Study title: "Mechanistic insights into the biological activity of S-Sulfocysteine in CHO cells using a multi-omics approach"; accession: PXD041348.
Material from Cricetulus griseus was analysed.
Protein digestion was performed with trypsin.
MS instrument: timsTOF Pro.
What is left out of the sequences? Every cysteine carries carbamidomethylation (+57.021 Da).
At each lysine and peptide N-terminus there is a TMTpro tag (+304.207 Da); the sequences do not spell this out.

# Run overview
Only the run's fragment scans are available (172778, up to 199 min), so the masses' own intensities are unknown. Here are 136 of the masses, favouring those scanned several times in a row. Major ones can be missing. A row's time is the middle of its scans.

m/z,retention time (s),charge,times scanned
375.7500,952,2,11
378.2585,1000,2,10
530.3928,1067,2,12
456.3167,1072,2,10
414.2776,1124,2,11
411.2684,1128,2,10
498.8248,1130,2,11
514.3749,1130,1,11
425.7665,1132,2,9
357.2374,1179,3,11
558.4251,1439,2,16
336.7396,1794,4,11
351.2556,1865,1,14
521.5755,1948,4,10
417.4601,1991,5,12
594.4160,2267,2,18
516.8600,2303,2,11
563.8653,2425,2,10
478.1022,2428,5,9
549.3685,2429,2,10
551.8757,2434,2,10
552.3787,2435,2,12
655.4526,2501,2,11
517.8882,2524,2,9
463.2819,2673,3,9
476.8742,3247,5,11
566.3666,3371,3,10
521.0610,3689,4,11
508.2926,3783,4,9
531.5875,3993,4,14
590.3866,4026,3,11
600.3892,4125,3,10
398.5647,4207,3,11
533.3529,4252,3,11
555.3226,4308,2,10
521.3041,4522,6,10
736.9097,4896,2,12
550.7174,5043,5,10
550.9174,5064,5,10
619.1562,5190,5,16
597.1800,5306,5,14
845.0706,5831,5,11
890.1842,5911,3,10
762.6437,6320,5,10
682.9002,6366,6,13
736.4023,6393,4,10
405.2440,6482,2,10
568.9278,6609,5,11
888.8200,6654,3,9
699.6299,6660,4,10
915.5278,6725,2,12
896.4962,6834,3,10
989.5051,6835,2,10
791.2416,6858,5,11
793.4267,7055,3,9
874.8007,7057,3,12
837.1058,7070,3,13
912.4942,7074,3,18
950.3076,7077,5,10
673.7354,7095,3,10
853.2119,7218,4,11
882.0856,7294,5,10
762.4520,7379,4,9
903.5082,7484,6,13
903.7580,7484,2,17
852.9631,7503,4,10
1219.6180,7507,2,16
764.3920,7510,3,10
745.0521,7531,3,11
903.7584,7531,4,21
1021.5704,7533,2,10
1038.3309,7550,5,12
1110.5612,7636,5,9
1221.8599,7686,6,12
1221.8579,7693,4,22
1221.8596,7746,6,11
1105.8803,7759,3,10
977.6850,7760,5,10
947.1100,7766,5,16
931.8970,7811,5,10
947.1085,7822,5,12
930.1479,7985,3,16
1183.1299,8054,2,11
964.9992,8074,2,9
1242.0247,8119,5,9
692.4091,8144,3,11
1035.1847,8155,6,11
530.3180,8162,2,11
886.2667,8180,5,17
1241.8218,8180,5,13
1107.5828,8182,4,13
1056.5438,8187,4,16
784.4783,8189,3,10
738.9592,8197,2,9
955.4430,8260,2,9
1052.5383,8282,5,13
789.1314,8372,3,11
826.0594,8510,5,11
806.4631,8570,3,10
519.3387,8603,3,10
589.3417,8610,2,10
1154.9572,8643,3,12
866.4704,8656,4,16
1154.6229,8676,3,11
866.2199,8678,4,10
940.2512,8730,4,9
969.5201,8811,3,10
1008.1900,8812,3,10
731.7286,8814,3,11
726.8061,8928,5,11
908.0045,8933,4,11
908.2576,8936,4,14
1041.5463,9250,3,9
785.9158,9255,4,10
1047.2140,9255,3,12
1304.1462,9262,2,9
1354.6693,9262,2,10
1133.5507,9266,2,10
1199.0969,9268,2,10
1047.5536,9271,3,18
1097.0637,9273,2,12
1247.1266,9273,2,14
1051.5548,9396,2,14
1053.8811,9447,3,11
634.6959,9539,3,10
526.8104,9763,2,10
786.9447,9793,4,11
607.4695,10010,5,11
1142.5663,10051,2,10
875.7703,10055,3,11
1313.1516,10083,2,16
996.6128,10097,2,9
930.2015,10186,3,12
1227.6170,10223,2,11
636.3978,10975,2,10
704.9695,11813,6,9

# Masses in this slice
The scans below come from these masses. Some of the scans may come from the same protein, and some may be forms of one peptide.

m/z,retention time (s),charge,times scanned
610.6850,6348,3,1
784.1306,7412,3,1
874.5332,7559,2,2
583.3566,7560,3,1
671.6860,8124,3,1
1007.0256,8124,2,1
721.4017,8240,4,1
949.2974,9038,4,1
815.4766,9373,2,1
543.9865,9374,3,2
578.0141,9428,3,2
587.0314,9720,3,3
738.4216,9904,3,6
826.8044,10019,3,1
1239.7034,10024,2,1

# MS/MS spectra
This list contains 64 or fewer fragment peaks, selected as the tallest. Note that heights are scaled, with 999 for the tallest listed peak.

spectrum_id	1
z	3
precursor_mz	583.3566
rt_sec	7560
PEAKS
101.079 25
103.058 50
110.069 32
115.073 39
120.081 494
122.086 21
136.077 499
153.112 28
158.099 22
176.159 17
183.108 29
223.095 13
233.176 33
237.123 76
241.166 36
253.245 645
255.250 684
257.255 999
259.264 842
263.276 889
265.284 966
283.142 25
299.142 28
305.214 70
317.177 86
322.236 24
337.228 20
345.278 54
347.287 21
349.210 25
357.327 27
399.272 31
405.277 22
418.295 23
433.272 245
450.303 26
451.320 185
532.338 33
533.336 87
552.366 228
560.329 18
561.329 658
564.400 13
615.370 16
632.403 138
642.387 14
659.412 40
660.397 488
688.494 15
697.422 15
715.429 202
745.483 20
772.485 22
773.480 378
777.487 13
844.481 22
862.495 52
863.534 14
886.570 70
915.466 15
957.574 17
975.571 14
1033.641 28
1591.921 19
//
Peaks accounted for: y1 +K = 451.32, y2 +T = 552.37, y3 +Y = 715.43, y4 +F = 862.50, y5 +L = 975.57, b1 +Q = 433.27, b2 +Q = 561.33, b3 +V = 660.40, b4 +L = 773.48, b5 +L = 886.57, b6 +F = 1033.64, y3-18 = 697.42, y3-18^2 = 349.21, y4-18 = 844.48, y5-18 = 957.57, b3-18 = 642.39, a1 = 405.28, a2 = 533.34, a3 = 632.40, a4 = 745.48, F immonium = 120.08, Y immonium = 136.08, intact tag = 305.21
Top candidate: QQVLLFYTK - 99%
Source protein: FHF complex subunit HOOK interacting protein 2A (Fhip2a, A0A8C2MFB5)

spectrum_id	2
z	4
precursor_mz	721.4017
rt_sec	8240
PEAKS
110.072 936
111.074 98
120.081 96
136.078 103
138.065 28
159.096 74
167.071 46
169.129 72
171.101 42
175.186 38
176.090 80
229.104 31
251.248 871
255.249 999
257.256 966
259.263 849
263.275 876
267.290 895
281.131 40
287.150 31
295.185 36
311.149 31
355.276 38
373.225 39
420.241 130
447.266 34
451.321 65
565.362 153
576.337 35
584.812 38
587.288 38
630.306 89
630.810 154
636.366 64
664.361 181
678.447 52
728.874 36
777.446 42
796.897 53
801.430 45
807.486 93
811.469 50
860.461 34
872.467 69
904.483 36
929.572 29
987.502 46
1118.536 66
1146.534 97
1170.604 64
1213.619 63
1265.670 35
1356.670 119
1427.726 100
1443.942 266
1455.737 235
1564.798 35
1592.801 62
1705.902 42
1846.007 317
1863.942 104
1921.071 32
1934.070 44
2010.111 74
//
Peaks accounted for: y1 +K = 451.32, y2 +N = 565.36, y3 +L = 678.45, y4 +E = 807.49, b1 +D = 420.24, b3 +PF = 664.36, b4 +H = 801.43, b5 +A = 872.47, b7 +NC = 1146.53, b8^2 +L = 630.31, b9 +P = 1356.67, b10 +V = 1455.74, b11 +H = 1592.80, b11^2 = 796.90, b12 +I = 1705.90, b14 +GT = 1863.94, a3 = 636.37, a7 = 1118.54, a11 = 1564.80, H immonium = 110.07, F immonium = 120.08, H immonium isotope = 111.07
Top candidate: DPFHANCLPVHIGTLVELNK - 99%
Source protein: Cell division cycle protein 16 homolog isoform X1 (Cdc16, A0A9J7J4A3)

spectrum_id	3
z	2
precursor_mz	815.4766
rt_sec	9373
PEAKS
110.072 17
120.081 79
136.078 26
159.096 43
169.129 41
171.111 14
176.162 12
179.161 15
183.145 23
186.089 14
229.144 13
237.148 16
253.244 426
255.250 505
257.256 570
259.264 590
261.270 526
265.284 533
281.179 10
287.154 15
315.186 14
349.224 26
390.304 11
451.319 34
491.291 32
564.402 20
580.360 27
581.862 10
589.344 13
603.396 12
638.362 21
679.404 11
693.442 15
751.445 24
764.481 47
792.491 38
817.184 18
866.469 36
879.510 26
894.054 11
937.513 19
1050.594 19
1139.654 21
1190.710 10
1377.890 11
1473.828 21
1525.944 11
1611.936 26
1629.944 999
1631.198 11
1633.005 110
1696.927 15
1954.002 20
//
Peaks accounted for: y1 +K = 451.32, y2 +E = 580.36, y3 +L = 693.44, y4 +A = 764.48, y5 +D = 879.51, y7 +FL = 1139.65, b1 +W = 491.29, b2 +F = 638.36, b3 +L = 751.45, b4 +D = 866.47, b5 +A = 937.51, b6 +L = 1050.59, precursor = 1629.94, F immonium = 120.08
Top candidate: WFLDALEK - 90%
Source protein: Cell division cycle protein 16 homolog isoform X1 (Cdc16, A0A9J7J4A3)

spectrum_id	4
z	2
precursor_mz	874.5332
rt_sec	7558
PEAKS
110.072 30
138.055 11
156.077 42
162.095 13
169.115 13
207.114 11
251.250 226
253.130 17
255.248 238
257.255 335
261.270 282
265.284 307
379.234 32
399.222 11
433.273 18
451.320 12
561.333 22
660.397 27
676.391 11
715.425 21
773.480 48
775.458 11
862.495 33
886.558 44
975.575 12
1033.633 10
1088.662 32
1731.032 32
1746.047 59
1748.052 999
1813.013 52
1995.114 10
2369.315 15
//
Same neutral mass as scan 1, at another charge and at about the same time. Shared peaks include that scan's b3, b4, b5, b6, y1, y3, y4 and y5.
Peaks accounted for: y1 +K = 451.32, y3 +YT = 715.43, y4 +F = 862.50, y5 +L = 975.58, y6 +L = 1088.66, b1 +Q = 433.27, b2 +Q = 561.33, b3 +V = 660.40, b4 +L = 773.48, b5 +L = 886.56, b6 +F = 1033.63, precursor = 1748.05
Top candidate: QQVLLFYTK - 90%
Source protein: FHF complex subunit HOOK interacting protein 2A (Fhip2a, A0A8C2MFB5)

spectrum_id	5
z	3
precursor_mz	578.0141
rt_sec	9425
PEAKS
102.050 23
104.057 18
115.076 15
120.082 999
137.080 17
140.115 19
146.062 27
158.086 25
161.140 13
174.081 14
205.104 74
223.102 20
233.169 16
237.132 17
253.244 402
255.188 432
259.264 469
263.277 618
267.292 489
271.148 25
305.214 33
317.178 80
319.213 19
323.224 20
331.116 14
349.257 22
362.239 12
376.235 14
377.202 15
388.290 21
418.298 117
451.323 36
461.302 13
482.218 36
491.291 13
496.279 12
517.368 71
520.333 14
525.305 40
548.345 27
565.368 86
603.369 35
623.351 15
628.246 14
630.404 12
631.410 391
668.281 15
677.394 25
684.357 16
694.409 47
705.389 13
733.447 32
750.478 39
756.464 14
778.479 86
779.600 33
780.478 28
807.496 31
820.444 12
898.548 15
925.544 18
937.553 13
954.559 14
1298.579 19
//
Peaks accounted for: y1 +K = 451.32, y2 +N = 565.37, y3 +E = 694.41, y4 +L = 807.50, y5 +F = 954.56, b1 +L = 418.30, b2 +V = 517.37, b3 +N = 631.41, b4 +F = 778.48, b5 +F = 925.54, y2-17 = 548.35, F immonium = 120.08, intact tag = 305.21
Top candidate: LVNFFLENK - 99%
Source protein: FHF complex subunit HOOK interacting protein 2A (Fhip2a, A0A8C2MFB5)

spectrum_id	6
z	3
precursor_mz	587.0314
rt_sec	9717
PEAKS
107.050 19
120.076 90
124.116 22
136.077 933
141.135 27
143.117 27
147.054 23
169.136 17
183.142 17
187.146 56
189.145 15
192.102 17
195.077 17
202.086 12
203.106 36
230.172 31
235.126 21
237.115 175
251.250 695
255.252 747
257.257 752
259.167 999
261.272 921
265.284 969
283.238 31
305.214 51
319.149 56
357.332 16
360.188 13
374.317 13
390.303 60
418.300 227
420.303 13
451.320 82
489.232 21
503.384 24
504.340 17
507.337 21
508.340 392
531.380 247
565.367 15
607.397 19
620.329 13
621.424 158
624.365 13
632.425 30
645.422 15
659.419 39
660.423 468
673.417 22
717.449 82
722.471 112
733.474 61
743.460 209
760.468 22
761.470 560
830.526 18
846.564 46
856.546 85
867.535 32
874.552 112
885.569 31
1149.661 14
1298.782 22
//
Peaks accounted for: y1 +K = 451.32, y2 +G = 508.34, y3 +L = 621.42, y4 +T = 722.47, b1 +I = 418.30, b2 +L = 531.38, b3 +E = 660.42, b4 +T = 761.47, b5 +L = 874.55, b4-18 = 743.46, b5-18 = 856.55, a1 = 390.30, a2 = 503.38, a3 = 632.43, a4 = 733.47, a5 = 846.56, Y immonium = 136.08, intact tag = 305.21
Top candidate: ILETLYTLGK - 99%
Source protein: FHF complex subunit HOOK interacting protein 2A (Fhip2a, A0A8C2MFB5)

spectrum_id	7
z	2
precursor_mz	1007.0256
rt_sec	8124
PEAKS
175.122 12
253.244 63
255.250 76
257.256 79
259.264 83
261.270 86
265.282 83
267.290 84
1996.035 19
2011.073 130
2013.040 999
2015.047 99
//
Peaks accounted for: y1 +R = 175.12, precursor = 2013.04
Top candidate: CLAQSTCLSELLTGR - 60%
Source protein: FHF complex subunit HOOK interacting protein 2A (Fhip2a, A0A8C2MFB5), if the peptide is right

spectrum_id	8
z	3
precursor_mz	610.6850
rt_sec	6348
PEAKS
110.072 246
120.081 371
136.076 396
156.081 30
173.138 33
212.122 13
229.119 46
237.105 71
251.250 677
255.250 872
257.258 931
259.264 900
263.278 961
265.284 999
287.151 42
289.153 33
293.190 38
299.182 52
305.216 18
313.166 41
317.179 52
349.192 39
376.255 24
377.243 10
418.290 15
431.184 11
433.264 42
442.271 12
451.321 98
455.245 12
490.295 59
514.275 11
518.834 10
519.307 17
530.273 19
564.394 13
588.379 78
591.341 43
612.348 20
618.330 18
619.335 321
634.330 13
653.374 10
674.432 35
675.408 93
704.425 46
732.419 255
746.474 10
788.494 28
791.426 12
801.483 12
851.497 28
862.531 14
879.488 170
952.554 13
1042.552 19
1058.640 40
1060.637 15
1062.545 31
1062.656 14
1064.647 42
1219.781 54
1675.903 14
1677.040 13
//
Peaks accounted for: y1 +K = 451.32, y2 +H = 588.38, y3 +S = 675.41, y4 +L = 788.49, b1 +A = 376.26, b2 +N = 490.30, b3 +E = 619.34, b4 +L = 732.42, b5 +F = 879.49, b6 +Y = 1042.55, a3 = 591.34, a4 = 704.43, a5 = 851.50, H immonium = 110.07, F immonium = 120.08, Y immonium = 136.08, intact tag = 305.22
Top candidate: ANELFYLSHK - 99%
Source protein: Cell division cycle protein 16 homolog isoform X1 (Cdc16, A0A9J7J4A3)

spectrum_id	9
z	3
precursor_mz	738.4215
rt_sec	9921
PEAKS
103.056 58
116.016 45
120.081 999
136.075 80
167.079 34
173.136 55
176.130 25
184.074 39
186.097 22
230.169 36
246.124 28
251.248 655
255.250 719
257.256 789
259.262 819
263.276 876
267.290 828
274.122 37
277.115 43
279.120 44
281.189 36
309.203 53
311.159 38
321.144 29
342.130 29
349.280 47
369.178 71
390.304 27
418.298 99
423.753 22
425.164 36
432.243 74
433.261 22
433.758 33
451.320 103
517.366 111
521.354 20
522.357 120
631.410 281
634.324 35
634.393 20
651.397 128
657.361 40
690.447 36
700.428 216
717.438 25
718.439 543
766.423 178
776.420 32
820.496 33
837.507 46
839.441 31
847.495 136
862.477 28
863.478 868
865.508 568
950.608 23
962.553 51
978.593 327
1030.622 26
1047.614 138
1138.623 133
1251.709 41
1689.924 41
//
Peaks accounted for: y1 +K = 451.32, y2 +A = 522.36, y3 +E = 651.40, y4 +D = 766.42, y5 +P = 863.48, y5^2 = 432.24, y6 +V = 962.55, b1 +I = 418.30, b2 +V = 517.37, b3 +N = 631.41, b4 +S = 718.44, b5 +F = 865.51, b6 +L = 978.59, b7 +C = 1138.62, b8 +L = 1251.71, b4-18 = 700.43, b5-18 = 847.50, a1 = 390.30, a4 = 690.45, int(LC) = 274.12, int(PDE) = 342.13, F immonium = 120.08
Top candidate: IVNSFLCLVPDEAK - 99%
Source protein: FHF complex subunit HOOK interacting protein 2A (Fhip2a, A0A8C2MFB5)

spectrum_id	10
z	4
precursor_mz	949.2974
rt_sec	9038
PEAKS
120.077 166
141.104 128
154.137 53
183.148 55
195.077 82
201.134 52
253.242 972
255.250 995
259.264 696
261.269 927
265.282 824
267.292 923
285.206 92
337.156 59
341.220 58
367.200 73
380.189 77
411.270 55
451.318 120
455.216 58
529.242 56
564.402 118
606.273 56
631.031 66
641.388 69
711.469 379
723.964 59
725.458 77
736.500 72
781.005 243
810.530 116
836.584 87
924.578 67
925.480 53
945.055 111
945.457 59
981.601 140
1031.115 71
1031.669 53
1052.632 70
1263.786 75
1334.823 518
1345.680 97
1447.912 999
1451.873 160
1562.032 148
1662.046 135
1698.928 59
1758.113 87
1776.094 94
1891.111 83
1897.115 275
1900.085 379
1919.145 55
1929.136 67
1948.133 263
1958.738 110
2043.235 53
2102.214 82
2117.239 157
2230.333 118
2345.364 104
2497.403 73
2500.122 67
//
Peaks accounted for: no ion series assigned
Top candidate: no peptide assigned

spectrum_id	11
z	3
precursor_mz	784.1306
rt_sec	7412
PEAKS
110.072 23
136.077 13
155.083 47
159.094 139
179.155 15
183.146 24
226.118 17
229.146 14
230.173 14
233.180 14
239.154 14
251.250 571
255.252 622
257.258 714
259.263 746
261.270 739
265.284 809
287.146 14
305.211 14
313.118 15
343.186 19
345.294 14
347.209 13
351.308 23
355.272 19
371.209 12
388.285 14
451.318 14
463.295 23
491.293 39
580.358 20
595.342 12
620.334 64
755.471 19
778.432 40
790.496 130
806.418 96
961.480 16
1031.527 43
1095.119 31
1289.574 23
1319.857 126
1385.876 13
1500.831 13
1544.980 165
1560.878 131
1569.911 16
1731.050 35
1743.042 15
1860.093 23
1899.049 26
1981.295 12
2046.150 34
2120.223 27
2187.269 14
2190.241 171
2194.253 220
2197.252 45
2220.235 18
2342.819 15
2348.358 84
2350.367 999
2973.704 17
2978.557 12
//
Peaks accounted for: y1 +K = 451.32, y2 +E = 580.36, y4 +PL = 790.50, y6 +PK = 1319.86, y9 +PGA = 1544.98, y10 +W = 1731.05, y11 +E = 1860.09, b1 +W = 491.29, b2 +E = 620.33, b3 +W = 806.42, b6 +PGA = 1031.53, b8 +PK = 1560.88, a1 = 463.30, a3 = 778.43, precursor = 2350.37, W immonium = 159.09
Top candidate: WEWPGAPKPLEK - 90%
Source protein: FHF complex subunit HOOK interacting protein 2A (Fhip2a, A0A8C2MFB5)

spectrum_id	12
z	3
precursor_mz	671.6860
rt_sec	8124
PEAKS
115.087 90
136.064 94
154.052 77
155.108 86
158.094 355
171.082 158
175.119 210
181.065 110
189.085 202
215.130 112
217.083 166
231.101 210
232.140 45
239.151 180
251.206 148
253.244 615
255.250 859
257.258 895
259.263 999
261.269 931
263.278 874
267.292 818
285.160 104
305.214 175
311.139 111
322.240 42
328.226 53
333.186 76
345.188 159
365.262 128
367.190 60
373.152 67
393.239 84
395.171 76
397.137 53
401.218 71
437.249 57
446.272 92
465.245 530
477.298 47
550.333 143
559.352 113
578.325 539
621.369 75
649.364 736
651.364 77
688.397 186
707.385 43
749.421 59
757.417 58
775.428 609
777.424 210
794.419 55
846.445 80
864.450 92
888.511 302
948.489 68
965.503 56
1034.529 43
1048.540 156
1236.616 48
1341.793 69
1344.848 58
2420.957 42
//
Peaks accounted for: y1 +R = 175.12, y2 +G = 232.14, y3 +T = 333.19, y4 +L = 446.27, y5 +L = 559.35, y6 +E = 688.40, y7 +S = 775.43, y8 +L = 888.51, y9 +C = 1048.54, y11 +ST = 1236.62, b1 +C = 465.25, b2 +L = 578.33, b3 +A = 649.36, b4 +Q = 777.42, b5 +S = 864.45, b6 +T = 965.50, y1-17 = 158.09, y4-17^2 = 215.13, y7-18 = 757.42, b5-18 = 846.45, b6-17 = 948.49, a1 = 437.25, a2 = 550.33, a3 = 621.37, intact tag = 305.21
Top candidate: CLAQSTCLSELLTGR - 99%
Source protein: FHF complex subunit HOOK interacting protein 2A (Fhip2a, A0A8C2MFB5)

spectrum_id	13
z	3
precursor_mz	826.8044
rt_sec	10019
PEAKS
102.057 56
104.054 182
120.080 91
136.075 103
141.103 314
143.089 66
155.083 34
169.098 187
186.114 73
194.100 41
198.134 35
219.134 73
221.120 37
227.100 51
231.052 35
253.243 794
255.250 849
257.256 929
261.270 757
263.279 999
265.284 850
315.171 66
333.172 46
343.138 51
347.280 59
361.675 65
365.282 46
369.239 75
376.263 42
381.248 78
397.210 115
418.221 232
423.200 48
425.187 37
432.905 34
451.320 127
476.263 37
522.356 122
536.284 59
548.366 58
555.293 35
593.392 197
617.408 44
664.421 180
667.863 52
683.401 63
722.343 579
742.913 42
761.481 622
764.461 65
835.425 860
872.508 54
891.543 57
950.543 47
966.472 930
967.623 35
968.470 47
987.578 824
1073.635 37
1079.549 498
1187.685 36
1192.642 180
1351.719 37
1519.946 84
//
Peaks accounted for: y1 +K = 451.32, y2 +A = 522.36, y3 +A = 593.39, y4 +A = 664.42, y5 +P = 761.48, y5^2 = 381.25, y7 +PE = 987.58, y9 +SL = 1187.69, b2 +AC = 536.28, b4 +EG = 722.34, b5 +L = 835.43, b6 +M = 966.47, b7 +L = 1079.55, b8 +L = 1192.64, y6-18 = 872.51, int(PA-28) = 141.10, int(PA) = 169.10, int(PE) = 227.10, M immonium = 104.05
Top candidate: ACEGLMLLVSLPEPAAAK - 99%
Source protein: FHF complex subunit HOOK interacting protein 2A (Fhip2a, A0A8C2MFB5)

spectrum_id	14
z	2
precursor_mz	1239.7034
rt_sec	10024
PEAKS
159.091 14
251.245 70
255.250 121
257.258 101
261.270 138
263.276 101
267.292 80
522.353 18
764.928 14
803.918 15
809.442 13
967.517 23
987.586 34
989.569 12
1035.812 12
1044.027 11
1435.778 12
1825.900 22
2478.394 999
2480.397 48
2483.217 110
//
Peaks accounted for: y2 +AK = 522.35, y7 = 987.59, precursor = 2478.39
Top candidate: ACEGLMLLVSLPEPAAAK - 60%
Source protein: FHF complex subunit HOOK interacting protein 2A (Fhip2a, A0A8C2MFB5), if the peptide is right

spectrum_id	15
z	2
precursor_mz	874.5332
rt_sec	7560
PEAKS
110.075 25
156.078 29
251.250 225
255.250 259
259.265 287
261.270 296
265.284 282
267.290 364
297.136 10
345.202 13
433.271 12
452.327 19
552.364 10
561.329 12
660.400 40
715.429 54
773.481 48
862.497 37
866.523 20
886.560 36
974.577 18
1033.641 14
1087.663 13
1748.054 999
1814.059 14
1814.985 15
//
Same precursor as scan 4 and at about the same time. The peaks in common include scan 4's b1, b2, b3, b4, b5, b6, y3 and y4.
Peaks accounted for: y2 +TK = 552.36, y3 +Y = 715.43, y4 +F = 862.50, b1 +Q = 433.27, b2 +Q = 561.33, b3 +V = 660.40, b4 +L = 773.48, b5 +L = 886.56, b6 +F = 1033.64, precursor = 1748.05
Top candidate: QQVLLFYTK - 90%
Source protein: FHF complex subunit HOOK interacting protein 2A (Fhip2a, A0A8C2MFB5)

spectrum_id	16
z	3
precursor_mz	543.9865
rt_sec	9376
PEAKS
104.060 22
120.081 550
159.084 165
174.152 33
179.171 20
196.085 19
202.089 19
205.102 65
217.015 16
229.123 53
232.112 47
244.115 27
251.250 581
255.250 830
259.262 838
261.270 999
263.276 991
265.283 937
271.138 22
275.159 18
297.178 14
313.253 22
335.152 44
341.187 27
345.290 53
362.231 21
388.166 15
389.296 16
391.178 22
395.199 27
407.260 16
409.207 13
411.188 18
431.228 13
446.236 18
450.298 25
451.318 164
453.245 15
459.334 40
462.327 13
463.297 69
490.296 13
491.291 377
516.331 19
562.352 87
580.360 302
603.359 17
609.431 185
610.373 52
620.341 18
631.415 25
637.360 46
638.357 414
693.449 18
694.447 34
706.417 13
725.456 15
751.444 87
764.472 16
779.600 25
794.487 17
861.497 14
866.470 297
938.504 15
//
The same neutral mass as scan 3, in a different charge state and at about the same time. Recurring here: that scan's b1, b2, b3, b4, y1, y2 and y3.
Peaks accounted for: y1 +K = 451.32, y2 +E = 580.36, y3 +L = 693.45, b1 +W = 491.29, b2 +F = 638.36, b3 +L = 751.44, b4 +D = 866.47, y2-18 = 562.35, y5-18 = 861.50, a1 = 463.30, F immonium = 120.08
Top candidate: WFLDALEK - 99%
Source protein: Cell division cycle protein 16 homolog isoform X1 (Cdc16, A0A9J7J4A3)

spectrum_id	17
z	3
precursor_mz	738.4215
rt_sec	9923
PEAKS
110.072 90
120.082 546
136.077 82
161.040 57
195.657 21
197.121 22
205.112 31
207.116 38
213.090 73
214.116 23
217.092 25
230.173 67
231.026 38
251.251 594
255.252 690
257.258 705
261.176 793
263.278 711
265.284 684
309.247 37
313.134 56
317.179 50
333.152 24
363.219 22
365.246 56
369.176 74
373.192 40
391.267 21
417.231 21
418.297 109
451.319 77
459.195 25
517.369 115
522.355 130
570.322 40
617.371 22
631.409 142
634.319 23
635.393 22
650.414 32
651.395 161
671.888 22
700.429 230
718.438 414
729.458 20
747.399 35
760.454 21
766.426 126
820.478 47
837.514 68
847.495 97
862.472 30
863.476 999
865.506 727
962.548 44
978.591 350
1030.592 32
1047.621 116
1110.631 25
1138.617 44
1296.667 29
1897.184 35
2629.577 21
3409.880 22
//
The same precursor as scan 9 and at about the same time. The peaks in common include scan 9's b6, b7, y1, y2, y3, y4, y5 and y6.
Peaks accounted for: y1 +K = 451.32, y2 +A = 522.36, y3 +E = 651.40, y4 +D = 766.43, y5 +P = 863.48, y6 +V = 962.55, b1 +I = 418.30, b2 +V = 517.37, b3 +N = 631.41, b4 +S = 718.44, b5 +F = 865.51, b6 +L = 978.59, b7 +C = 1138.62, b4-18 = 700.43, b5-18 = 847.50, a5 = 837.51, a7 = 1110.63, int(VN) = 214.12, int(CLV) = 373.19, F immonium = 120.08
Top candidate: IVNSFLCLVPDEAK - 99%
Source protein: FHF complex subunit HOOK interacting protein 2A (Fhip2a, A0A8C2MFB5)

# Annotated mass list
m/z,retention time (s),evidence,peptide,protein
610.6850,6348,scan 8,ANELFYLSHK,Cdc16
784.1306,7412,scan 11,WEWPGAPKPLEK,Fhip2a
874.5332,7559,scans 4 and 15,QQVLLFYTK,Fhip2a
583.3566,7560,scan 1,QQVLLFYTK,Fhip2a
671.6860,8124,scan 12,CLAQSTCLSELLTGR,Fhip2a
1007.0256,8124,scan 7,CLAQSTCLSELLTGR (uncertain),"Fhip2a, if the peptide is right"
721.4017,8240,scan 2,DPFHANCLPVHIGTLVELNK,Cdc16
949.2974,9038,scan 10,unknown,-
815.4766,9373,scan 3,WFLDALEK,Cdc16
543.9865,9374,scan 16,WFLDALEK,Cdc16
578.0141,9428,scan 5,LVNFFLENK,Fhip2a
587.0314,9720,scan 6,ILETLYTLGK,Fhip2a
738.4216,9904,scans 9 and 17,IVNSFLCLVPDEAK,Fhip2a
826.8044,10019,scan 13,ACEGLMLLVSLPEPAAAK,Fhip2a
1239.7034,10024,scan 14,ACEGLMLLVSLPEPAAAK (uncertain),"Fhip2a, if the peptide is right"

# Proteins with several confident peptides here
- Scans 1, 4, 5, 6, 9, 11, 12, 13, 15 and 17: 7 peptides of FHF complex subunit HOOK interacting protein 2A (Fhip2a, A0A8C2MFB5). These scans cover residues 87-96, 105-113, 168-176, 276-308, 563-576 and 607-618 of its 760 residues. Scans 7 and 14 may belong here too.
- Scans 2, 3, 8 and 16: 3 peptides of Cell division cycle protein 16 homolog isoform X1 (Cdc16, A0A9J7J4A3). These scans cover residues 287-316 and 450-457 of its 646 residues.